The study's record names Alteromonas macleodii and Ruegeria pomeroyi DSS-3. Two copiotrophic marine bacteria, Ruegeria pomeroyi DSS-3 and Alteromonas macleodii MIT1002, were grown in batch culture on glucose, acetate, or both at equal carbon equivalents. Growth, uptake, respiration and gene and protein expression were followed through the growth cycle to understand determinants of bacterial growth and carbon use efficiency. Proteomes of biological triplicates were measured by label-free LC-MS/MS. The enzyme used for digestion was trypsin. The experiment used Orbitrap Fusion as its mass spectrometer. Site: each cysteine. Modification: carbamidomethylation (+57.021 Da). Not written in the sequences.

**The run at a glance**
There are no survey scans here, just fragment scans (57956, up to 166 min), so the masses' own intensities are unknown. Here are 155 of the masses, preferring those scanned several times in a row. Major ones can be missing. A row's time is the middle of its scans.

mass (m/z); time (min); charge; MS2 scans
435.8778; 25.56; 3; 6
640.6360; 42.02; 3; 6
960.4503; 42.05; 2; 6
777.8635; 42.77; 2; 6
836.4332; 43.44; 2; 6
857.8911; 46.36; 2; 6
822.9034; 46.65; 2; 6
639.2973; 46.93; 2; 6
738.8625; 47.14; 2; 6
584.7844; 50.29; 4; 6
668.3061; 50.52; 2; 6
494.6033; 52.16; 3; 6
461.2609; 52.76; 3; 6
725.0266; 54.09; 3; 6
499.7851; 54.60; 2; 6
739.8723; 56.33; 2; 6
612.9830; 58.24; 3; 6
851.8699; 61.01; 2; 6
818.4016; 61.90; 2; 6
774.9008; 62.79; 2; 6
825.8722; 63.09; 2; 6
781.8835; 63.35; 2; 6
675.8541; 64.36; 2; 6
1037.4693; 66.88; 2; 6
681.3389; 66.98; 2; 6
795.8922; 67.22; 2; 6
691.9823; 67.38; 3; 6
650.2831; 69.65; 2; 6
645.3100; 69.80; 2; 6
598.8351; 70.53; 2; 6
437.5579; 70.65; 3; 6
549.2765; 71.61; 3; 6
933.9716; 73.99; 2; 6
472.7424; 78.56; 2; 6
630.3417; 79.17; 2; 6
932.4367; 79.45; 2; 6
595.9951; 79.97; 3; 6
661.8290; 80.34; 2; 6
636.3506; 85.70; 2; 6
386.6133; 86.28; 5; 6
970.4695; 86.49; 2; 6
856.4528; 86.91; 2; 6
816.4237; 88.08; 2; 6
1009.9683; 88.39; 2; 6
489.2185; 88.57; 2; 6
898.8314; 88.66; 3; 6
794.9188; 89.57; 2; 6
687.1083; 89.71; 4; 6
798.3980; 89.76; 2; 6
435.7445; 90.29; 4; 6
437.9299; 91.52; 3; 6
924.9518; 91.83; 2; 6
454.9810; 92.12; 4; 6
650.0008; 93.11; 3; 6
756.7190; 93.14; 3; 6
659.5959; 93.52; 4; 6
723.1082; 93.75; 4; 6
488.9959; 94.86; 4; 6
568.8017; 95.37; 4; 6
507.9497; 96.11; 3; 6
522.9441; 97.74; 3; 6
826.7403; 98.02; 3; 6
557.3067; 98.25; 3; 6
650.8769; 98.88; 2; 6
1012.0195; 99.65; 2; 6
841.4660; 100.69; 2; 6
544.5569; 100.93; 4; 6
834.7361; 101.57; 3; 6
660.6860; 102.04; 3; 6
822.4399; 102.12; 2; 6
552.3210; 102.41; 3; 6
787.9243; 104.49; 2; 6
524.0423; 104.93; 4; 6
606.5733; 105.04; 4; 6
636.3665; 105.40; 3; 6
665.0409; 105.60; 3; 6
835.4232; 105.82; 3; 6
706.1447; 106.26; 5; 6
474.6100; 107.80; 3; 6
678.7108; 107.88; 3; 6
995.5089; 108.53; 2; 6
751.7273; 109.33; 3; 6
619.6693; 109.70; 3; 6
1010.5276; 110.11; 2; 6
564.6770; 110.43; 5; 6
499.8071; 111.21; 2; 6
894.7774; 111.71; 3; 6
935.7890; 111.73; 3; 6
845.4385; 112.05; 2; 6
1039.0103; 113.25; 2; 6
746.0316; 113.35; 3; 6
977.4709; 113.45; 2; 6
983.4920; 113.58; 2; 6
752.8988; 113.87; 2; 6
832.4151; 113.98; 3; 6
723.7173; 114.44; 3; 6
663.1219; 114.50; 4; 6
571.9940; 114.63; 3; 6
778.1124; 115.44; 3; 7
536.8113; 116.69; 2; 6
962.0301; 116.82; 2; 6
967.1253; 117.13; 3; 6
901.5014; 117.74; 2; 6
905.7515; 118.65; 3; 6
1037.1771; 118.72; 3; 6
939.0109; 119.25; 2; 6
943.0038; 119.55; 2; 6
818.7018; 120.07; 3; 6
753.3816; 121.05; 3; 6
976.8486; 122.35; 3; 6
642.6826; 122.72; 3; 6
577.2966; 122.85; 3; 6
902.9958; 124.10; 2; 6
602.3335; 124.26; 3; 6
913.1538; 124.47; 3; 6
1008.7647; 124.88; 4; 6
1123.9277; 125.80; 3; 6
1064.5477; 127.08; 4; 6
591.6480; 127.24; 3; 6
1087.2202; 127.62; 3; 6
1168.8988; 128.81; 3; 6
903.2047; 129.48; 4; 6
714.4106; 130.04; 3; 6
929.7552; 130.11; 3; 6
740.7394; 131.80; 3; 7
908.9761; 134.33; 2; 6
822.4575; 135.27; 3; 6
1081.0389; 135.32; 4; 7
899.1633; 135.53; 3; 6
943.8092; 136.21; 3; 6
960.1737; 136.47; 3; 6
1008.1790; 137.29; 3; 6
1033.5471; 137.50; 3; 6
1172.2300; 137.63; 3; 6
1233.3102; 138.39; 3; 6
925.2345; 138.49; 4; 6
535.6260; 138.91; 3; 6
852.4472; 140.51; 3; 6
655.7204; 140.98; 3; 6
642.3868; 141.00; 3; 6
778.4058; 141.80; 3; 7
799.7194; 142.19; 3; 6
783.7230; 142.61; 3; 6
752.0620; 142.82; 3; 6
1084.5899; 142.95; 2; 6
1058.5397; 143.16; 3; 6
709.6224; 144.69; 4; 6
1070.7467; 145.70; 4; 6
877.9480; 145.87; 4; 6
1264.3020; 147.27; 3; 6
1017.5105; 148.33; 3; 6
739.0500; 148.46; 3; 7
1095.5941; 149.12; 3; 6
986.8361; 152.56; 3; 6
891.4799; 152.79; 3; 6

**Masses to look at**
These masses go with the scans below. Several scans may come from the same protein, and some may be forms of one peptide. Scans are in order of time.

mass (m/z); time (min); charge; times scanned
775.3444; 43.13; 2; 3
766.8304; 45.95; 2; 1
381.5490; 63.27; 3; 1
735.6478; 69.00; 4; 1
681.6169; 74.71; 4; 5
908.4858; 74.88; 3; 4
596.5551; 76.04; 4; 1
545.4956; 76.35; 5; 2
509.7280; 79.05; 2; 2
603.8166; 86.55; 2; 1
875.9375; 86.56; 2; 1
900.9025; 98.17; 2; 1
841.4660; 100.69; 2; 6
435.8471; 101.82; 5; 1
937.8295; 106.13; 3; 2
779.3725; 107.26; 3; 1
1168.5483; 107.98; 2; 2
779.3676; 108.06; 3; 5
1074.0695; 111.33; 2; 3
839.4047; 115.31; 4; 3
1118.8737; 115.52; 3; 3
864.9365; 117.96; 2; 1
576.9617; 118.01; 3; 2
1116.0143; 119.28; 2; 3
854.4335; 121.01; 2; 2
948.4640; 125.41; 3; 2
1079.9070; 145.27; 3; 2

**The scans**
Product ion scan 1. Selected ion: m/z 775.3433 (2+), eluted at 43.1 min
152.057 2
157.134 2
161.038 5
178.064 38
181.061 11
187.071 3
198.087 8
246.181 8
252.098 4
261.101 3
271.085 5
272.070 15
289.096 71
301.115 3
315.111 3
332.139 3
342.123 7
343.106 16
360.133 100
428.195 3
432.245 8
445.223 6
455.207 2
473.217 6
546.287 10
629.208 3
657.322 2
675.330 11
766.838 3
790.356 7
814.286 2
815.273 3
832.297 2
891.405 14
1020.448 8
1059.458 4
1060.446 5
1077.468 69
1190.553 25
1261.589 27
Candidates:
#1 CQAIGETDENGEVK (prob. 0.99)
From: Pyruvate carboxylase (pyc, Q5LU87)
Fragment matches: internal-GE at 187.07 | y2 at 246.18 | a2 at 261.10 | b2-H2O at 271.09 | b2-NH3 at 272.07 | b2 at 289.10 | internal-ENG at 301.12 | a3 at 332.14 | b3-H2O at 342.12 | b3-NH3 at 343.11 | b3 at 360.13 | y4 at 432.25 | a4 at 445.22 | b4-H2O at 455.21 | b4 at 473.22 | y5 at 546.29 | y6-H2O at 657.32 | y6 at 675.33 | y7 at 790.36 | y8 at 891.41 | y9 at 1020.45 | y10-H2O at 1059.46 | y10-NH3 at 1060.45 | y10 at 1077.47 | y11 at 1190.55 | y12 at 1261.59

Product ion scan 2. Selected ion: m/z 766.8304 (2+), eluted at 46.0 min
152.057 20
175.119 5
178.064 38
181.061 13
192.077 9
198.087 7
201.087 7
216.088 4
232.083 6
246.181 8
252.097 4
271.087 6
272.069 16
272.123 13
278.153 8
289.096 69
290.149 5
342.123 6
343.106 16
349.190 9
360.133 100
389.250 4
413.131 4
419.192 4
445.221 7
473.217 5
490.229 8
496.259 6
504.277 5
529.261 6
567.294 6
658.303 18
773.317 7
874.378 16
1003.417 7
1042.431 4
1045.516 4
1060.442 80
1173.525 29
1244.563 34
Relative to scan 1, this peptide measures about 17.03 Da lighter. Shared peaks include that scan's b2, b3, b4 and y2. Moved by the same mass: that scan's y5 to 529.26, y6 to 658.30, y8 to 874.38, y9 to 1003.42, y10 to 1060.44.
Candidates:
#1 CQAIGETDEN[-17.0265]GEVK (prob. 0.70)
From: Pyruvate carboxylase (pyc, Q5LU87), if the peptide is right
Fragment matches: y2 at 246.18 | b2-H2O at 271.09 | b2-NH3 at 272.07 | b2 at 289.10 | b3-H2O at 342.12 | b3-NH3 at 343.11 | b3 at 360.13 | internal-EN[-17.0265]GE at 413.13 | a4 at 445.22 | b4 at 473.22 | y5 at 529.26 | y6 at 658.30 | y8 at 874.38 | y9 at 1003.42 | y10-H2O at 1042.43 | y10 at 1060.44 | y11 at 1173.53 | y12 at 1244.56

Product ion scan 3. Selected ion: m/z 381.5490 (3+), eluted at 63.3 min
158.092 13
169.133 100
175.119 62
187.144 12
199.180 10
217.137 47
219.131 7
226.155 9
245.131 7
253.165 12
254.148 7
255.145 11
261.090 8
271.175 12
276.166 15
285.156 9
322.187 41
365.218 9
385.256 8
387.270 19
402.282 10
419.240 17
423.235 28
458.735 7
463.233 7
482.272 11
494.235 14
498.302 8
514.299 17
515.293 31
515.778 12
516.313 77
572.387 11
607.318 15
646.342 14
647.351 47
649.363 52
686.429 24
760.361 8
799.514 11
Candidates:
#1 LLRPDEPFR (prob. 0.98)
From: DNA-binding protein, putative (SPO2581, Q5LQB2)
Fragment matches: y1-NH3 at 158.09 | y1 at 175.12 | a2 at 199.18 | y2 at 322.19 | y3 at 419.24 | y7 2+ at 458.74 | y6 at 760.36
Another precursor seems to contribute: AGTIINGLVKR (3+, m/z 381.24): y3 at 402.28 | y5 at 572.39 | y6 at 686.43 | y7 at 799.51

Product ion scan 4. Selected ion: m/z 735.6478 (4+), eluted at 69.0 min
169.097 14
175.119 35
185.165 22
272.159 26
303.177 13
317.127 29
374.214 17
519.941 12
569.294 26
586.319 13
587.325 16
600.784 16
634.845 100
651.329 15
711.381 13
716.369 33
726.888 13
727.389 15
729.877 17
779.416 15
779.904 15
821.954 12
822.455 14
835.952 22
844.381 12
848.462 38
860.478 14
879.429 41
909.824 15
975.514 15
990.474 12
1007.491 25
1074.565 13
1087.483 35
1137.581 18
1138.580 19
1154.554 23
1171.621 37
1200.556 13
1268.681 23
Candidates:
#1 VLKGEAPNTERPGAHLPPVDLEEVRSK isolated at M+1 (prob. 0.55)
From: Pyruvate carboxylase (pyc, Q5LU87), if the peptide is right
Fragment matches: a2 at 185.17 | b15 3+ at 519.94 | y10 2+ at 586.32 | y11 2+ at 634.85 | internal-PPVDLE at 651.33 | b15 2+ at 779.42 | b16 2+ at 835.95 | y7 at 860.48 | y8 at 975.51 | y9 at 1074.57 | y10 at 1171.62 | y11 at 1268.68

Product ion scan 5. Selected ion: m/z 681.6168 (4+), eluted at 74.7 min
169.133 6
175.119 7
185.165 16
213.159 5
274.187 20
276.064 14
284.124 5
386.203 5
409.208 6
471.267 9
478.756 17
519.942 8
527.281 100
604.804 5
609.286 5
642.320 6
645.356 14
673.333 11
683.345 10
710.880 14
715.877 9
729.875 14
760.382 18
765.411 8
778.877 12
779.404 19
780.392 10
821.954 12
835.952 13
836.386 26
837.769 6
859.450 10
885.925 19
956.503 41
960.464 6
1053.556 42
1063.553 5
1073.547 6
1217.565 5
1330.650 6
Candidates:
#1 VLKGEAPNTERPGAHLPPVDLEEVR (prob. 0.90)
From: Pyruvate carboxylase (pyc, Q5LU87)
Fragment matches: y1 at 175.12 | a2 at 185.17 | b2 at 213.16 | y2 at 274.19 | y3-NH3 at 386.20 | internal-PPVD at 409.21 | y8 2+ at 478.76 | b15 3+ at 519.94 | y9 2+ at 527.28 | y5 at 645.36 | b14 2+ at 710.88 | y6 at 760.38 | b15 2+ at 779.40 | b16 2+ at 835.95 | y23 3+ at 837.77 | y7 at 859.45 | y8 at 956.50 | y9 at 1053.56 | y19 2+ at 1063.55

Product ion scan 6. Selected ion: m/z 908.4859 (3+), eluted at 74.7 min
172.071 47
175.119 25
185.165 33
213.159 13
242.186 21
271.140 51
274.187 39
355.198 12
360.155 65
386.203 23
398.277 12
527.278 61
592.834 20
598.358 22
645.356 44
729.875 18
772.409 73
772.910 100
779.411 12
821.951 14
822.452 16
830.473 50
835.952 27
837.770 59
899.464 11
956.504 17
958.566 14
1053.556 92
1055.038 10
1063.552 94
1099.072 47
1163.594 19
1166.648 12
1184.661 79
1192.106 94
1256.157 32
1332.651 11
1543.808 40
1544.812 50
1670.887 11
Same neutral mass as scan 5, at another charge and at about the same time. Recurring here: scan 5's y1, y2, y5, y8, y9, y9 2+, y19 2+ and y23 3+.
Candidates:
#1 VLKGEAPNTERPGAHLPPVDLEEVR (prob. 0.90)
From: Pyruvate carboxylase (pyc, Q5LU87)
Fragment matches: y1 at 175.12 | a2 at 185.17 | b2 at 213.16 | internal-LK at 242.19 | y2 at 274.19 | y3-NH3 at 386.20 | b4 at 398.28 | y9 2+ at 527.28 | b6 at 598.36 | y5 at 645.36 | b15 2+ at 779.41 | b16 2+ at 835.95 | y23 3+ at 837.77 | y8 at 956.50 | y9 at 1053.56 | y19-NH3 2+ at 1055.04 | y19 2+ at 1063.55 | y20 2+ at 1099.07 | y21 2+ at 1163.59 | y10 at 1166.65 | y22 2+ at 1192.11 | y23 2+ at 1256.16 | b16 at 1670.89
Another precursor seems to contribute: NGVPFDPEKPTVTSGIR (2+, m/z 907.47): b2 at 172.07 | b3 at 271.14 | y8 at 830.47 | y9 at 958.57 | y11 at 1184.66 | y14 at 1543.81

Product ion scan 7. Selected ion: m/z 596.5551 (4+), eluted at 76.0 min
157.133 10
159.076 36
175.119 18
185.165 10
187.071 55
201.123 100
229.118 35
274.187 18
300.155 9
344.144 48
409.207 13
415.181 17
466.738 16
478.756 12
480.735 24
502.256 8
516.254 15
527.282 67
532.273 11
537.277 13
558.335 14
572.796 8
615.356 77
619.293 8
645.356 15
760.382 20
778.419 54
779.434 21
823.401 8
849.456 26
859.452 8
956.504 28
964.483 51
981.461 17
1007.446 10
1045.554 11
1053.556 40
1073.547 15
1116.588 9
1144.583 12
Relative to scan 6, this peptide measures about 340.24 Da lighter. The peaks in common include scan 6's y1, y2, y5, y8, y9 and y9 2+.
Candidates:
#1 GEAPNTERPGAHLPPVDLEEVR (prob. 0.90)
From: Pyruvate carboxylase (pyc, Q5LU87)
Fragment matches: a2 at 159.08 | y1 at 175.12 | b2 at 187.07 | y2 at 274.19 | internal-PPVD at 409.21 | y8 2+ at 478.76 | y9 2+ at 527.28 | y4 at 532.27 | y5 at 645.36 | y6 at 760.38 | y7 at 859.45 | y8 at 956.50 | y9 at 1053.56

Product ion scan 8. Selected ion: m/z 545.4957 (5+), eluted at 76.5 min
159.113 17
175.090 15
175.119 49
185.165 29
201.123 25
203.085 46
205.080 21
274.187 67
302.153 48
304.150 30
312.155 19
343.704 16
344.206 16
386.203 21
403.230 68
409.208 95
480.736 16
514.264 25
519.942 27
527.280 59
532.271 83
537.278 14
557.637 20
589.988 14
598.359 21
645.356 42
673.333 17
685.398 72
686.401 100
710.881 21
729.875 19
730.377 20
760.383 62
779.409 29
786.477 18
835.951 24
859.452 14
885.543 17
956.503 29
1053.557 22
The same neutral mass as scan 5, at another charge, but 2 min later. Recurring here: that scan's y1, y2, y5, y6, y7, y8, y9 and y9 2+.
Candidates:
#1 VLKGEAPNTERPGAHLPPVDLEEVR (prob. 0.99)
From: Pyruvate carboxylase (pyc, Q5LU87)
Fragment matches: y1 at 175.12 | a2 at 185.17 | y2 at 274.19 | internal-PVD at 312.16 | y3-NH3 at 386.20 | y3 at 403.23 | internal-PPVD at 409.21 | y4-H2O at 514.26 | b15 3+ at 519.94 | y9 2+ at 527.28 | y4 at 532.27 | b16 3+ at 557.64 | b17 3+ at 589.99 | b6 at 598.36 | y5 at 645.36 | b14 2+ at 710.88 | y6 at 760.38 | b15 2+ at 779.41 | b16 2+ at 835.95 | y7 at 859.45 | y8 at 956.50 | y9 at 1053.56

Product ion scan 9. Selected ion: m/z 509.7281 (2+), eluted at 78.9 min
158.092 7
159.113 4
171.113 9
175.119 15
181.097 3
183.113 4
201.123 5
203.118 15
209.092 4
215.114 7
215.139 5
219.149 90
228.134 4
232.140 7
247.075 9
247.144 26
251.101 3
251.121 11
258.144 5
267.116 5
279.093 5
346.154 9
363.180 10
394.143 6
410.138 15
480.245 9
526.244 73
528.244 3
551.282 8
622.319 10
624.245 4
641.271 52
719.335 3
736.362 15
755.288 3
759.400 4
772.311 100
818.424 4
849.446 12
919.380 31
Candidates:
#1 VFMDYMGR (prob. 0.99)
From: Pyruvate carboxylase (pyc, Q5LU87)
Fragment matches: y1-NH3 at 158.09 | y1 at 175.12 | y2-NH3 at 215.11 | a2 at 219.15 | y2 at 232.14 | internal-MD at 247.08 | b2 at 247.14 | y3-NH3 at 346.15 | y3 at 363.18 | internal-FMD at 394.14 | internal-MDY at 410.14 | y4 at 526.24 | y5-NH3 at 624.25 | y5 at 641.27 | y6-NH3 at 755.29 | y6 at 772.31 | y7 at 919.38

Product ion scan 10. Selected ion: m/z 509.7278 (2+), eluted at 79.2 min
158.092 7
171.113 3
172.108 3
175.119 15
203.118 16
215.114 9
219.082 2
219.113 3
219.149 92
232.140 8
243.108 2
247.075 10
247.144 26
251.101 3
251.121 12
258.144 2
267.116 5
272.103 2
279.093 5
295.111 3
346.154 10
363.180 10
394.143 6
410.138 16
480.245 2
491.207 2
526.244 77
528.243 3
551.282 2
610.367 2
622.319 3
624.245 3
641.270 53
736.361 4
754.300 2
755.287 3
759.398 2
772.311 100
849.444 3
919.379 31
Same precursor as scan 9 and at about the same time. Shared peaks include that scan's b2, y1, y2, y3, y4, y5, y6 and y7.
Candidates:
#1 VFMDYMGR (prob. 0.99)
From: Pyruvate carboxylase (pyc, Q5LU87)
Fragment matches: y1-NH3 at 158.09 | y1 at 175.12 | y2-NH3 at 215.11 | a2 at 219.15 | y2 at 232.14 | internal-MD at 247.08 | b2 at 247.14 | internal-YM-CO at 267.12 | internal-YM at 295.11 | y3-NH3 at 346.15 | y3 at 363.18 | internal-FMD at 394.14 | internal-MDY at 410.14 | y4 at 526.24 | y5-NH3 at 624.25 | y5 at 641.27 | y6-H2O at 754.30 | y6-NH3 at 755.29 | y6 at 772.31 | y7 at 919.38

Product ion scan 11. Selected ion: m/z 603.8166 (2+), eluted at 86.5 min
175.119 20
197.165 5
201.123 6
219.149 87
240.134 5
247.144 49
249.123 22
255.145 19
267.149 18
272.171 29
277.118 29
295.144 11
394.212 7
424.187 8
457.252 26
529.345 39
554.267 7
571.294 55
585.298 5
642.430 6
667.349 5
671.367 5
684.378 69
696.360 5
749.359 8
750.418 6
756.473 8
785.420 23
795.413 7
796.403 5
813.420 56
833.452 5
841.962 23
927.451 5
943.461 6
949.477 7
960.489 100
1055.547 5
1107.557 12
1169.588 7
Candidates:
#1 VFFELNGQPR (prob. 0.99)
From: Pyruvate carboxylase (pyc, Q5LU87)
Fragment matches: y1 at 175.12 | a2 at 219.15 | b2 at 247.14 | internal-FE-CO at 249.12 | y2-NH3 at 255.15 | internal-FF-CO at 267.15 | y2 at 272.17 | internal-FE at 277.12 | internal-FF at 295.14 | b3 at 394.21 | internal-FFE at 424.19 | y4 at 457.25 | y5-NH3 at 554.27 | y5 at 571.29 | y6-NH3 at 667.35 | y6 at 684.38 | y7-H2O at 795.41 | y7 at 813.42 | y8-NH3 at 943.46 | y8 at 960.49 | y9 at 1107.56
Another precursor seems to contribute: KLLDRGEAGDNIGALLR (3+, m/z 604.34): y5 at 529.35 | y6 at 642.43 | y7 at 756.47 | b10 at 1055.55 | b11 at 1169.59

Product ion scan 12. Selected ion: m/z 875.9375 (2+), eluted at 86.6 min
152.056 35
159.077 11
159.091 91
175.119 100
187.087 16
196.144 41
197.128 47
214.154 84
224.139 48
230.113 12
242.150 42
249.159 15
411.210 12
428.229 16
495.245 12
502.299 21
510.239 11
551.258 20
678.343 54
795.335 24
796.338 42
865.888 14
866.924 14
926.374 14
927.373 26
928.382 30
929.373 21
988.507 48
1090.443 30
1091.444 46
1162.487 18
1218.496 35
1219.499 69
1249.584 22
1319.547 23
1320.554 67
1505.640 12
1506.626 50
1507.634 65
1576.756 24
Candidates:
#1 YLSGESFPRPDVLDR (prob. 0.45)
From: DNA-binding protein, putative (SPO2581, Q5LQB2), if the peptide is right
Fragment matches: y1 at 175.12 | a2 at 249.16 | y4 at 502.30 | p-H2O 2+ at 866.92 | b11 at 1249.58 | b14 at 1576.76

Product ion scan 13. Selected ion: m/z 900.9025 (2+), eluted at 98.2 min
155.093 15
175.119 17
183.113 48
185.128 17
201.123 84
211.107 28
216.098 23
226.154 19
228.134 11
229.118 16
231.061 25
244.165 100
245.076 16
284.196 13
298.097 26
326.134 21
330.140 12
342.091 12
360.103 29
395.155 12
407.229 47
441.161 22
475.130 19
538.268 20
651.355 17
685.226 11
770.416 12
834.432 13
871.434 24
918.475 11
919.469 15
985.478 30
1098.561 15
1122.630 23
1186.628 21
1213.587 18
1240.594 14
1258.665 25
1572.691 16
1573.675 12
Candidates:
#1 EVDDEDLNGYLMYPK (prob. 0.99)
From: Pyruvate carboxylase (pyc, Q5LU87)
Fragment matches: a2 at 201.12 | b2-H2O at 211.11 | y2-H2O at 226.15 | internal-LN at 228.13 | b2 at 229.12 | internal-DD at 231.06 | y2 at 244.17 | internal-DE at 245.08 | b3-H2O at 326.13 | internal-DDE-H2O at 342.09 | internal-DDE at 360.10 | y3 at 407.23 | b4-H2O at 441.16 | internal-DDED at 475.13 | y4 at 538.27 | y5 at 651.36 | b6-H2O at 685.23 | y7 at 871.43 | y8 at 985.48 | y9 at 1098.56 | y10 at 1213.59 | y13 at 1572.69

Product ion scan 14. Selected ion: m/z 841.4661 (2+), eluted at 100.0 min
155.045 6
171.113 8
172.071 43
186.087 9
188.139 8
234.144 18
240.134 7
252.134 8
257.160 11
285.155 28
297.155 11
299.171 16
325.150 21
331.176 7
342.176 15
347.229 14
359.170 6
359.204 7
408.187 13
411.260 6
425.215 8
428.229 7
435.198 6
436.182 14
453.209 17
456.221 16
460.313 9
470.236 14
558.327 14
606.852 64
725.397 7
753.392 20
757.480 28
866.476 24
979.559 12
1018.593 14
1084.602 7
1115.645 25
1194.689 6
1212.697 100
Candidates:
#1 GNLGQPPGGFPTVILSK (prob. 0.99)
From: Pyruvate carboxylase (pyc, Q5LU87)
Fragment matches: b2-NH3 at 155.05 | internal-LG at 171.11 | b2 at 172.07 | internal-GQ at 186.09 | y2 at 234.14 | internal-PPG at 252.13 | a3 at 257.16 | b3 at 285.16 | internal-LGQ at 299.17 | b4-NH3 at 325.15 | b4 at 342.18 | y3 at 347.23 | internal-PGGF at 359.17 | internal-PTVI at 411.26 | b5-NH3 at 453.21 | internal-PPGGF at 456.22 | y4 at 460.31 | b5 at 470.24 | y11 2+ at 558.33 | y12 2+ at 606.85 | y7 at 757.48 | y10 at 1018.59 | y11 at 1115.65 | y12-H2O at 1194.69 | y12 at 1212.70

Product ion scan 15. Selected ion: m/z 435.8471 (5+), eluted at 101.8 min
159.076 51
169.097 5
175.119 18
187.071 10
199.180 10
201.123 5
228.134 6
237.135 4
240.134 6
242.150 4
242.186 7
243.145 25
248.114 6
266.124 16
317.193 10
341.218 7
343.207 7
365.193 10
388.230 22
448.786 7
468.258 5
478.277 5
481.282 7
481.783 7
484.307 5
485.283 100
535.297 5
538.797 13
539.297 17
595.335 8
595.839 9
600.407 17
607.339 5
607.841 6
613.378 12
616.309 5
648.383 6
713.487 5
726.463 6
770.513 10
Candidates:
#1 DAGAHVLGLKDMAGLLKPAAAR (prob. 0.99)
From: Pyruvate carboxylase (pyc, Q5LU87)
Fragment matches: a2 at 159.08 | internal-PA at 169.10 | y1 at 175.12 | b2 at 187.07 | internal-HV at 237.14 | internal-PAA at 240.13 | internal-AGL at 242.15 | internal-LK at 242.19 | y5 2+ at 243.15 | internal-GAH at 266.12 | y3 at 317.19 | internal-GAHV at 365.19 | y4 at 388.23 | y9 2+ at 448.79 | y5-NH3 at 468.26 | y10 2+ at 484.31 | y5 at 485.28 | y12 2+ at 607.34 | y12 2+ isotope at 607.84 | y6 at 613.38 | y7 at 726.46

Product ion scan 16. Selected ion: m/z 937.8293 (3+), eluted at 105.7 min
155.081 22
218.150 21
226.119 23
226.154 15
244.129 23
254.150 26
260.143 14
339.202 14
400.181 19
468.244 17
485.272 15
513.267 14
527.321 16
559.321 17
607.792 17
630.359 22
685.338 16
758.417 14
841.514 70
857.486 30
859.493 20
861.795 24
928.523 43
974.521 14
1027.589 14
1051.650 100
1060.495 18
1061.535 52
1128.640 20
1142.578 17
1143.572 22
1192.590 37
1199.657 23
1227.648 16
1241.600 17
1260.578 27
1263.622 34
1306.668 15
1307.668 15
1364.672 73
Candidates:
#1 AEPGNANHLGAPMPGVVATVAVQAGQQVK (prob. 0.90)
From: Pyruvate carboxylase (pyc, Q5LU87)
Fragment matches: internal-GAP at 226.12 | internal-PGV at 254.15 | internal-LGAP at 339.20 | y4-NH3 at 485.27 | y5 at 559.32 | y6 at 630.36 | y7 at 758.42 | y8 at 857.49 | y9 at 928.52 | y10 at 1027.59 | y11 at 1128.64 | b13 at 1260.58
Another precursor seems to contribute: IDKGLEDEANGVQMMKPIPGLAATLAK (3+, m/z 937.50): y2 at 218.15 | b5 at 527.32 | y9 at 841.51 | y11 at 1051.65 | b12 at 1241.60

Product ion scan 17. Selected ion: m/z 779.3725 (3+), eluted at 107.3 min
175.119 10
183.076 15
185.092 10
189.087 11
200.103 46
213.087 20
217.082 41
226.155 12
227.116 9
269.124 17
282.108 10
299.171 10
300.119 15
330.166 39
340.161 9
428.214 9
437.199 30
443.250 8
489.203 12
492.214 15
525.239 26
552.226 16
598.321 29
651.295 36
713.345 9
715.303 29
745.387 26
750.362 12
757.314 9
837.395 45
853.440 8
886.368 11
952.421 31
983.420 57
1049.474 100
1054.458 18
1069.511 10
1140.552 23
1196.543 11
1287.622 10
Candidates:
#1 AQVEDPKSDVAFPDSVVDMMR (prob. 0.90)
From: Pyruvate carboxylase (pyc, Q5LU87)
Fragment matches: y1 at 175.12 | b2-NH3 at 183.08 | internal-DP-CO at 185.09 | b2 at 200.10 | internal-DP at 213.09 | internal-PK at 226.16 | internal-PDS-H2O at 282.11 | b3 at 299.17 | internal-PDS at 300.12 | b4 at 428.21 | y3 at 437.20 | y9 2+ at 525.24 | y4 at 552.23 | internal-PKSDVA at 598.32 | y5 at 651.30 | y6 at 750.36 | y7 at 837.40 | y8 at 952.42 | y9 at 1049.47 | b10 at 1069.51 | b11 at 1140.55 | y10 at 1196.54 | b12 at 1287.62

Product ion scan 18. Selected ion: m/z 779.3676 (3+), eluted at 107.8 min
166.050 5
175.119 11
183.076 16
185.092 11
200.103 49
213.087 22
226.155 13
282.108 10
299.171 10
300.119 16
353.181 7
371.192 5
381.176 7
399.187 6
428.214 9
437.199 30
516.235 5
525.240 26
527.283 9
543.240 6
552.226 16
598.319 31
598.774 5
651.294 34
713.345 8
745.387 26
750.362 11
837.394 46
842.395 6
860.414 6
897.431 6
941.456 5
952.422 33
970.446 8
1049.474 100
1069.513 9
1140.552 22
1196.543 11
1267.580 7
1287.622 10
The same precursor as scan 17. Shared peaks include that scan's y4, y5, y6, y7, y8, y9, y9 2+ and y10.
Candidates:
#1 AQVEDPKSDVAFPDSVVDMMR (prob. 0.99)
From: Pyruvate carboxylase (pyc, Q5LU87)
Fragment matches: y1 at 175.12 | b2-NH3 at 183.08 | internal-DP-CO at 185.09 | b2 at 200.10 | internal-DP at 213.09 | internal-PK at 226.16 | internal-PDS-H2O at 282.11 | b3 at 299.17 | internal-PDS at 300.12 | internal-PDSV at 399.19 | b4 at 428.21 | y3 at 437.20 | y9-H2O 2+ at 516.24 | y9 2+ at 525.24 | internal-PKSDV at 527.28 | b5 at 543.24 | y4 at 552.23 | internal-PKSDVA at 598.32 | y10 2+ at 598.77 | y5 at 651.29 | y6 at 750.36 | y7 at 837.39 | y16 2+ at 897.43 | y8 at 952.42 | b9 at 970.45 | y9 at 1049.47 | b10 at 1069.51 | b11 at 1140.55 | y10 at 1196.54 | y11 at 1267.58 | b12 at 1287.62

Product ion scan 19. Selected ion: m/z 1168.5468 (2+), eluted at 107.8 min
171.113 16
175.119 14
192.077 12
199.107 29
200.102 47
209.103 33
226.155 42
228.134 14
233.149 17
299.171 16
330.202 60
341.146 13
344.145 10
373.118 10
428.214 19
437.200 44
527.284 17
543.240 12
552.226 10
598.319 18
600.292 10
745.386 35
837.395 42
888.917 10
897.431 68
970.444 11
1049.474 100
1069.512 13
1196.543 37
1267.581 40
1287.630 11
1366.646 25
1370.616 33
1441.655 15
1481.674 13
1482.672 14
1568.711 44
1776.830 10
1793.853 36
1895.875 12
The same neutral mass as scan 18, at another charge and at about the same time. Shared peaks include scan 18's y1, y3, y4, y7, y9, y10, y11 and y16 2+.
Candidates:
#1 AQVEDPKSDVAFPDSVVDMMR (prob. 0.99)
From: Pyruvate carboxylase (pyc, Q5LU87)
Fragment matches: internal-VA at 171.11 | y1 at 175.12 | b2 at 200.10 | internal-PK at 226.16 | internal-QV at 228.13 | b3 at 299.17 | internal-VED at 344.15 | b4 at 428.21 | y3 at 437.20 | internal-PKSDV at 527.28 | b5 at 543.24 | y4 at 552.23 | internal-PKSDVA at 598.32 | y7 at 837.40 | y16-NH3 2+ at 888.92 | y16 2+ at 897.43 | b9 at 970.44 | y9 at 1049.47 | b10 at 1069.51 | y10 at 1196.54 | y11 at 1267.58 | b12 at 1287.63 | y12 at 1366.65 | y13 at 1481.67 | b14-NH3 at 1482.67 | y14 at 1568.71 | y16-NH3 at 1776.83 | y16 at 1793.85

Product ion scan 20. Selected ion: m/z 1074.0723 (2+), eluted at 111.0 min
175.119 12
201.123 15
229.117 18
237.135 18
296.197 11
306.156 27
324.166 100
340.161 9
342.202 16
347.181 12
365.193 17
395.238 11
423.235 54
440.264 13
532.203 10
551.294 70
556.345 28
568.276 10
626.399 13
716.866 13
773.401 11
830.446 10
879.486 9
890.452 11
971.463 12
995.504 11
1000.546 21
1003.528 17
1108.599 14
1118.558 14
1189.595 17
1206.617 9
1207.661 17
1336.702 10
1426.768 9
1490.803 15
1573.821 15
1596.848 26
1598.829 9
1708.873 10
Candidates:
#1 SVHVQPGGQIDAKDLLVELE (prob. 0.99)
From: Pyruvate carboxylase (pyc, Q5LU87)
Fragment matches: internal-ID-CO at 201.12 | internal-ID at 229.12 | internal-VH at 237.14 | b3-H2O at 306.16 | b3 at 324.17 | internal-QPGG at 340.16 | internal-DLL at 342.20 | internal-HVQ at 365.19 | a4 at 395.24 | b4 at 423.24 | b5 at 551.29 | internal-PGGQID at 568.28 | b14 2+ at 716.87 | b15 2+ at 773.40 | y7 at 830.45 | b17 2+ at 879.49 | b9 at 890.45 | b19 2+ at 1000.55 | b10 at 1003.53 | b11 at 1118.56 | b12 at 1189.60 | y15 at 1596.85

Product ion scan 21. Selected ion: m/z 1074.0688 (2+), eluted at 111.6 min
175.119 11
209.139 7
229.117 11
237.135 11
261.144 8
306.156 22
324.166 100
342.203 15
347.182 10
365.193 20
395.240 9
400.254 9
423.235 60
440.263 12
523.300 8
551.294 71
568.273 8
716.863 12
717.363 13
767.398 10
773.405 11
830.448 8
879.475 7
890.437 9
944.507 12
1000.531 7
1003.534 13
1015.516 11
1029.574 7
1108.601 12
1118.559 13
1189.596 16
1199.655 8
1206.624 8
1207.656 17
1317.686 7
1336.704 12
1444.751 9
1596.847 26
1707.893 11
Same precursor as scan 20. The peaks in common include scan 20's b10, b11, b12, b14 2+, b15 2+, b17 2+, y7 and y15.
Candidates:
#1 SVHVQPGGQIDAKDLLVELE (prob. 0.99)
From: Pyruvate carboxylase (pyc, Q5LU87)
Fragment matches: internal-VH-CO at 209.14 | internal-ID at 229.12 | internal-VH at 237.14 | y2 at 261.14 | b3-H2O at 306.16 | b3 at 324.17 | internal-DLL at 342.20 | internal-HVQ at 365.19 | a4 at 395.24 | b4 at 423.24 | a5 at 523.30 | b5 at 551.29 | internal-PGGQID at 568.27 | b14 2+ at 716.86 | b14 2+ isotope at 717.36 | b15 2+ at 773.41 | y7 at 830.45 | b17 2+ at 879.48 | b10 at 1003.53 | y9 at 1029.57 | b11 at 1118.56 | b12 at 1189.60 | b13 at 1317.69 | y15 at 1596.85 | y16-NH3 at 1707.89

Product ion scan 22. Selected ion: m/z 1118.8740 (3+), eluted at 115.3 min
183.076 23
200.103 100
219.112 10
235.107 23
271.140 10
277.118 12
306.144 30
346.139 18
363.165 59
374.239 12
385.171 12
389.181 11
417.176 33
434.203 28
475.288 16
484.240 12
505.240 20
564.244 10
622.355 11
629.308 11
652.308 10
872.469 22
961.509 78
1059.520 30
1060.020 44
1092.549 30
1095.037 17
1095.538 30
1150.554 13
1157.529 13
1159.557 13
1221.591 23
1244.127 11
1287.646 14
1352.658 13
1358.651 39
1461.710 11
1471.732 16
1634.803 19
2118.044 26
Candidates:
#1 AQYAAFESGLQAPASEVYLHEMPGGQFTNLK (prob. 0.99)
From: Pyruvate carboxylase (pyc, Q5LU87)
Fragment matches: b2-NH3 at 183.08 | b2 at 200.10 | internal-AF at 219.11 | internal-YA at 235.11 | internal-FE at 277.12 | internal-YAA at 306.14 | b3-NH3 at 346.14 | b3 at 363.17 | y3 at 374.24 | internal-PASE at 385.17 | b4-NH3 at 417.18 | b4 at 434.20 | y4 at 475.29 | internal-PASEV at 484.24 | b5 at 505.24 | y5 at 622.36 | b6 at 652.31 | y9 at 961.51 | y19 2+ at 1059.52 | y19 2+ isotope at 1060.02 | y10 at 1092.55 | y20 2+ at 1095.04 | y20 2+ isotope at 1095.54 | y21-NH3 2+ at 1150.55 | y11 at 1221.59 | y23 2+ at 1244.13 | y24 2+ at 1287.65 | y12 at 1358.65 | y13 at 1471.73 | y14 at 1634.80 | y19 at 2118.04

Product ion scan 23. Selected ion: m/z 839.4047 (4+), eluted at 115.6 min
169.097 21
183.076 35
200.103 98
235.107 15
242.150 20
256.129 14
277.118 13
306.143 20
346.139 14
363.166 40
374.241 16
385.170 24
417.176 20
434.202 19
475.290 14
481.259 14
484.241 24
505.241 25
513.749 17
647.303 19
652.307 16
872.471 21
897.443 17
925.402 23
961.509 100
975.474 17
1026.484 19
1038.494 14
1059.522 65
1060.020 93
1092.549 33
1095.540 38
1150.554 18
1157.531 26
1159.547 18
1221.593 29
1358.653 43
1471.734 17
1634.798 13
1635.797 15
The same neutral mass as scan 22, in a different charge state and at about the same time. Recurring here: that scan's y4, y9, y10, y11, y12, y13, y14 and y19 2+.
Candidates:
#1 AQYAAFESGLQAPASEVYLHEMPGGQFTNLK (prob. 0.99)
From: Pyruvate carboxylase (pyc, Q5LU87)
Fragment matches: internal-AP at 169.10 | b2-NH3 at 183.08 | b2 at 200.10 | internal-YA at 235.11 | internal-LQ at 242.15 | internal-PAS at 256.13 | internal-FE at 277.12 | internal-YAA at 306.14 | b3-NH3 at 346.14 | b3 at 363.17 | y3 at 374.24 | internal-PASE at 385.17 | b4-NH3 at 417.18 | b4 at 434.20 | y4 at 475.29 | y9 2+ at 481.26 | internal-PASEV at 484.24 | b5 at 505.24 | internal-PASEVY at 647.30 | b6 at 652.31 | b9 at 925.40 | y9 at 961.51 | y17 2+ at 975.47 | b10 at 1038.49 | y19 2+ at 1059.52 | y19 2+ isotope at 1060.02 | y10 at 1092.55 | y21-NH3 2+ at 1150.55 | y11 at 1221.59 | y12 at 1358.65 | y13 at 1471.73 | y14 at 1634.80 | y14 isotope at 1635.80

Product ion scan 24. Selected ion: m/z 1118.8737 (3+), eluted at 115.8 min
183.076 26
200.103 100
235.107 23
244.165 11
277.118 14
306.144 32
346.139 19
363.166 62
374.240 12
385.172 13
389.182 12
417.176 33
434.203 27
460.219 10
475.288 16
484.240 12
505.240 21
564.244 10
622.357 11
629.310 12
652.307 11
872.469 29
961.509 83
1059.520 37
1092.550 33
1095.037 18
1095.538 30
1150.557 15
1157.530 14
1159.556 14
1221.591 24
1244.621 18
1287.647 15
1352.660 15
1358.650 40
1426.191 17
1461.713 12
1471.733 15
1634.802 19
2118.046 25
The same precursor as scan 22. Shared peaks include that scan's y11, y12, y13, y14, y19, y19 2+, y20 2+ and y24 2+.
Candidates:
#1 AQYAAFESGLQAPASEVYLHEMPGGQFTNLK (prob. 0.99)
From: Pyruvate carboxylase (pyc, Q5LU87)
Fragment matches: b2-NH3 at 183.08 | b2 at 200.10 | internal-YA at 235.11 | internal-FE at 277.12 | internal-YAA at 306.14 | b3-NH3 at 346.14 | b3 at 363.17 | y3 at 374.24 | internal-PASE at 385.17 | b4-NH3 at 417.18 | b4 at 434.20 | y4 at 475.29 | internal-PASEV at 484.24 | b5 at 505.24 | y5 at 622.36 | b6 at 652.31 | y9 at 961.51 | y19 2+ at 1059.52 | y10 at 1092.55 | y20 2+ at 1095.04 | y20 2+ isotope at 1095.54 | y21-NH3 2+ at 1150.56 | y11 at 1221.59 | y24 2+ at 1287.65 | y12 at 1358.65 | y13 at 1471.73 | y14 at 1634.80 | y19 at 2118.05

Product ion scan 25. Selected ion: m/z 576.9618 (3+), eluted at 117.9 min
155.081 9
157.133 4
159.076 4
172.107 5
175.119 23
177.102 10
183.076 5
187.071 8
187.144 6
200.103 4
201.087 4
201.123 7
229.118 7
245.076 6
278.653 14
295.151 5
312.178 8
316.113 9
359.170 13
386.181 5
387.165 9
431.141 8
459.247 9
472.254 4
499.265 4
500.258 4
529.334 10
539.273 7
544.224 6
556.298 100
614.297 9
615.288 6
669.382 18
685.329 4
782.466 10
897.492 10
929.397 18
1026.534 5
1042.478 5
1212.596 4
Candidates:
#1 QAGFIDAEDLLPFHR (prob. 0.99)
From: DNA-binding protein, putative (SPO2581, Q5LQB2)
Fragment matches: internal-DA-CO at 159.08 | a2 at 172.11 | y1 at 175.12 | b2-NH3 at 183.08 | internal-DA at 187.07 | b2 at 200.10 | internal-AE at 201.09 | internal-ID-CO at 201.12 | internal-ID at 229.12 | internal-ED at 245.08 | y4 2+ at 278.65 | y2-NH3 at 295.15 | y2 at 312.18 | internal-DAE at 316.11 | b4-H2O at 386.18 | b4-NH3 at 387.17 | internal-DAED at 431.14 | y3 at 459.25 | b5-H2O at 499.27 | y4-NH3 at 539.27 | y4 at 556.30 | b6-H2O at 614.30 | y5 at 669.38 | b7-H2O at 685.33 | y6 at 782.47 | y7 at 897.49 | b9-H2O at 929.40 | y8 at 1026.53 | b10-H2O at 1042.48 | y10 at 1212.60

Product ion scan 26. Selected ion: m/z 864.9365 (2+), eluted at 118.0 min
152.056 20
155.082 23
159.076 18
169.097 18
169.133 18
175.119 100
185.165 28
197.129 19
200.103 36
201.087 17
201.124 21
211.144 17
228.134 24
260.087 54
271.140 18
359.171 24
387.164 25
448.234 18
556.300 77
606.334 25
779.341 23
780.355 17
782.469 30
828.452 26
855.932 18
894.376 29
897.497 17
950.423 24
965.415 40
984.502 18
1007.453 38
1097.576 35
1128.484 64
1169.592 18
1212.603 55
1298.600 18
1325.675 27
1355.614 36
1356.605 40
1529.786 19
Same neutral mass as scan 25, in a different charge state and at about the same time. The peaks in common include scan 25's b2, y1, y4, y6, y7 and y10.
Candidates:
#1 QAGFIDAEDLLPFHR (prob. 0.99)
From: DNA-binding protein, putative (SPO2581, Q5LQB2)
Fragment matches: y1 at 175.12 | b2 at 200.10 | b4-NH3 at 387.16 | y4 at 556.30 | y6 at 782.47 | p-H2O 2+ at 855.93 | y7 at 897.50 | y9 at 1097.58 | y10 at 1212.60 | y11 at 1325.68 | y13 at 1529.79

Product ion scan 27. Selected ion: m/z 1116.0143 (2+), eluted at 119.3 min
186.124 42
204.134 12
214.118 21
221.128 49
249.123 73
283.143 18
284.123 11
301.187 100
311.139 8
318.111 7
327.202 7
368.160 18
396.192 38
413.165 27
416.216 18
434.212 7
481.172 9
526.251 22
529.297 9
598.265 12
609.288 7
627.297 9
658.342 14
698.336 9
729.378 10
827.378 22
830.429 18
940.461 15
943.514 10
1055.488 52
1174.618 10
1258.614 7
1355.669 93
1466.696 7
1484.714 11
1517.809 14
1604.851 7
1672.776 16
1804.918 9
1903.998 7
Candidates:
#1 TFFYGMEPGEEITAEIDPGK (prob. 0.99)
From: Pyruvate carboxylase (pyc, Q5LU87)
Fragment matches: y2-H2O at 186.12 | y2 at 204.13 | a2 at 221.13 | b2 at 249.12 | internal-FY-CO at 283.14 | internal-EPG at 284.12 | y3 at 301.19 | internal-FY at 311.14 | internal-GME at 318.11 | internal-FYG at 368.16 | b3 at 396.19 | internal-EPGE at 413.17 | y4 at 416.22 | internal-YGME at 481.17 | internal-PGEEI at 526.25 | y5 at 529.30 | b5-H2O at 598.27 | internal-PGEEIT at 627.30 | y6 at 658.34 | y7 at 729.38 | y8 at 830.43 | y9 at 943.51 | y12 at 1258.61 | y13 at 1355.67 | y14-H2O at 1466.70 | y14 at 1484.71 | y16 at 1672.78

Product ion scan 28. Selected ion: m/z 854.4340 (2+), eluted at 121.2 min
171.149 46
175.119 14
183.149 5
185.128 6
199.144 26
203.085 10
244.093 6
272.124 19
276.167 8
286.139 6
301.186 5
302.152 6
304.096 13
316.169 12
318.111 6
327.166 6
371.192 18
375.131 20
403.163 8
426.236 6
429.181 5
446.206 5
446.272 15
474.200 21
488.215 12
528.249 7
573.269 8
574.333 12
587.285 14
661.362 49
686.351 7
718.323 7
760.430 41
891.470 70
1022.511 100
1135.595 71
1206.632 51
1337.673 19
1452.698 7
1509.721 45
Candidates:
#1 VVGDMALMMVSQGLTR (prob. 0.99)
From: Pyruvate carboxylase (pyc, Q5LU87)
Fragment matches: a2 at 171.15 | y1 at 175.12 | internal-AL at 185.13 | b2 at 199.14 | internal-MA at 203.09 | internal-VGD at 272.12 | y2 at 276.17 | internal-GDM at 304.10 | internal-MAL at 316.17 | internal-DMA at 318.11 | b4 at 371.19 | internal-GDMA at 375.13 | internal-VGDM at 403.16 | internal-MVSQ at 446.21 | y4 at 446.27 | b6 at 573.27 | y5 at 574.33 | y6 at 661.36 | b7 at 686.35 | y7 at 760.43 | y8 at 891.47 | y9 at 1022.51 | y10 at 1135.60 | y11 at 1206.63 | y12 at 1337.67 | y13 at 1452.70 | y14 at 1509.72

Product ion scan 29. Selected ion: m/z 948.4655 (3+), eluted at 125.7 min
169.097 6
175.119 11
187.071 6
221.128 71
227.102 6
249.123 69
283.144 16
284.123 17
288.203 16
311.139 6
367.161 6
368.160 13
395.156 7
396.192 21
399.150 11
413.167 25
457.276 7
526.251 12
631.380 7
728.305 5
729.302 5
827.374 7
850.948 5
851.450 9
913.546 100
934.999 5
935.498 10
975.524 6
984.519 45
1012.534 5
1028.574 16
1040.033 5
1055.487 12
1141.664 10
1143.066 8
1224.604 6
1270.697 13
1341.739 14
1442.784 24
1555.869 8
Against scan 27, this peptide measures about 612.36 Da heavier. Shared peaks include that scan's b2 and b3. Moved by the same mass: scan 27's y3 to 913.55 (y8 here), y4 to 1028.57 (y9 here), y5 to 1141.66 (y10 here), y6 to 1270.70 (y11 here), y7 to 1341.74 (y12 here).
Candidates:
#1 TFFYGMEPGEEITAEIDPGKTLEIR (prob. 0.99)
From: Pyruvate carboxylase (pyc, Q5LU87)
Fragment matches: y1 at 175.12 | internal-GE at 187.07 | a2 at 221.13 | internal-EP at 227.10 | b2 at 249.12 | internal-FY-CO at 283.14 | internal-EPG at 284.12 | y2 at 288.20 | internal-FY at 311.14 | internal-FYG at 368.16 | b3 at 396.19 | internal-EPGE at 413.17 | y8 2+ at 457.28 | internal-PGEEI at 526.25 | y5 at 631.38 | b6-H2O at 729.30 | y8 at 913.55 | y18 2+ at 984.52 | y9 at 1028.57 | y19-H2O 2+ at 1040.03 | y10 at 1141.66 | y21 2+ at 1143.07 | y22 2+ at 1224.60 | y11 at 1270.70 | y12 at 1341.74 | y13 at 1442.78 | y14 at 1555.87

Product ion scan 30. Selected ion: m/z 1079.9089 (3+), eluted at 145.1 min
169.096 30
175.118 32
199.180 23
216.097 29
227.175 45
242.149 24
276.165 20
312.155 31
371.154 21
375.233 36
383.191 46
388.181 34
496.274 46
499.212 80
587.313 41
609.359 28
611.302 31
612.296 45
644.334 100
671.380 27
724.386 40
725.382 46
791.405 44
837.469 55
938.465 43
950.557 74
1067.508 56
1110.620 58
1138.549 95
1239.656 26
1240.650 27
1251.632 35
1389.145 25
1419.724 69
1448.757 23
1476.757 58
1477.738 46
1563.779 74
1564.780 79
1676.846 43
Candidates:
#1 ILLDPVDAIPASDQILSGPALAEFFGPDVTR (prob. 0.99)
From: DNA-binding protein, putative (SPO2581, Q5LQB2)
Fragment matches: internal-PA at 169.10 | y1 at 175.12 | a2 at 199.18 | b2 at 227.18 | internal-QI at 242.15 | y2 at 276.17 | internal-DPV at 312.16 | internal-PASD at 371.15 | y3 at 375.23 | internal-PVDA at 383.19 | internal-PVDAI at 496.27 | internal-PASDQ at 499.21 | y5 at 587.31 | internal-PASDQI at 612.30 | y6 at 644.33 | y7 at 791.41 | b8 at 837.47 | y8 at 938.47 | b9 at 950.56 | y9 at 1067.51 | y10 at 1138.55 | y11 at 1251.63 | y13 at 1419.72 | b14 at 1448.76 | y15 at 1563.78 | y15 isotope at 1564.78 | y16 at 1676.85

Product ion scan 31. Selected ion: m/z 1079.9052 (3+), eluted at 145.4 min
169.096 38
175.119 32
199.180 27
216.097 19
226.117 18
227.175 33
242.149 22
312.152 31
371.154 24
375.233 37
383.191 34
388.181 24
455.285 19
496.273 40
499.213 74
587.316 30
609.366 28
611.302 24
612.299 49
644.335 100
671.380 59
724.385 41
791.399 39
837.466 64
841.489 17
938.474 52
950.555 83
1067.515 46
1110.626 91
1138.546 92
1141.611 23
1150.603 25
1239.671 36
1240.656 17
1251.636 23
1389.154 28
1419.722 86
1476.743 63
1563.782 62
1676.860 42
Same precursor as scan 30 and at about the same time. The peaks in common include scan 30's y7, y8, y9, y10, y11, y13, y15 and y16.
Candidates:
#1 ILLDPVDAIPASDQILSGPALAEFFGPDVTR (prob. 0.99)
From: DNA-binding protein, putative (SPO2581, Q5LQB2)
Fragment matches: internal-PA at 169.10 | y1 at 175.12 | a2 at 199.18 | internal-GPA at 226.12 | b2 at 227.18 | internal-QI at 242.15 | internal-DPV at 312.15 | internal-PASD at 371.15 | y3 at 375.23 | internal-PVDA at 383.19 | b4 at 455.29 | internal-PVDAI at 496.27 | internal-PASDQ at 499.21 | y5 at 587.32 | internal-PASDQI at 612.30 | y6 at 644.34 | y7 at 791.40 | b8 at 837.47 | y8 at 938.47 | b9 at 950.56 | y9 at 1067.52 | y10 at 1138.55 | y11 at 1251.64 | y13 at 1419.72 | y14 at 1476.74 | y15 at 1563.78 | y16 at 1676.86

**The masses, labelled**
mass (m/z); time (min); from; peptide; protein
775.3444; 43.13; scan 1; CQAIGETDENGEVK; pyc
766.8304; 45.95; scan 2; CQAIGETDEN[-17.0265]GEVK (uncertain); pyc, if the peptide is right
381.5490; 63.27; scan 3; LLRPDEPFR; DNA-binding protein, putative (Q5LQB2)
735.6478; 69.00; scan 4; VLKGEAPNTERPGAHLPPVDLEEVRSK isolated at M+1 (uncertain); pyc, if the peptide is right
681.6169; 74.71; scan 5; VLKGEAPNTERPGAHLPPVDLEEVR; pyc
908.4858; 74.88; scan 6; VLKGEAPNTERPGAHLPPVDLEEVR; pyc
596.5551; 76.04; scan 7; GEAPNTERPGAHLPPVDLEEVR; pyc
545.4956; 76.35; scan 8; VLKGEAPNTERPGAHLPPVDLEEVR; pyc
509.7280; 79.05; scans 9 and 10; VFMDYMGR; pyc
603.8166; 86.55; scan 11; VFFELNGQPR; pyc
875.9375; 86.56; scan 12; YLSGESFPRPDVLDR (only a guess); DNA-binding protein, putative (Q5LQB2), if the peptide is right
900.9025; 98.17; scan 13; EVDDEDLNGYLMYPK; pyc
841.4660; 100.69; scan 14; GNLGQPPGGFPTVILSK; pyc
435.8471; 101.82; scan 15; DAGAHVLGLKDMAGLLKPAAAR; pyc
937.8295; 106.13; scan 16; AEPGNANHLGAPMPGVVATVAVQAGQQVK; pyc
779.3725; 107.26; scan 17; AQVEDPKSDVAFPDSVVDMMR; pyc
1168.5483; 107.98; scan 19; AQVEDPKSDVAFPDSVVDMMR; pyc
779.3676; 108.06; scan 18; AQVEDPKSDVAFPDSVVDMMR; pyc
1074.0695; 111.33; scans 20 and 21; SVHVQPGGQIDAKDLLVELE; pyc
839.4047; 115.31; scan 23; AQYAAFESGLQAPASEVYLHEMPGGQFTNLK; pyc
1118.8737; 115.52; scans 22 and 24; AQYAAFESGLQAPASEVYLHEMPGGQFTNLK; pyc
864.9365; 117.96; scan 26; QAGFIDAEDLLPFHR; DNA-binding protein, putative (Q5LQB2)
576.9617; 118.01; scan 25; QAGFIDAEDLLPFHR; DNA-binding protein, putative (Q5LQB2)
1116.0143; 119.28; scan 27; TFFYGMEPGEEITAEIDPGK; pyc
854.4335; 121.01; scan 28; VVGDMALMMVSQGLTR; pyc
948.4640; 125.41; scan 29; TFFYGMEPGEEITAEIDPGKTLEIR; pyc
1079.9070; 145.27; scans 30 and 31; ILLDPVDAIPASDQILSGPALAEFFGPDVTR; DNA-binding protein, putative (Q5LQB2)

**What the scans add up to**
- Scans 1, 5, 6, 7, 8, 9, 10, 11, 13, 14, 15, 16, 17, 18, 19, 20, 21, 22, 23, 24, 27, 28 and 29: 15 peptides of Pyruvate carboxylase (pyc, Q5LU87). These scans cover residues 701-722, 811-841, 879-957, 968-990, 1004-1052, 1071-1099 and 1126-1145 of its 1145 residues. Scans 2 and 4 may belong here too.
- Scans 3, 25, 26, 30 and 31: 3 peptides of DNA-binding protein, putative (SPO2581, Q5LQB2). These scans cover residues 71-101, 241-255 and 257-265 of its 265 residues. Scan 12 may belong here too.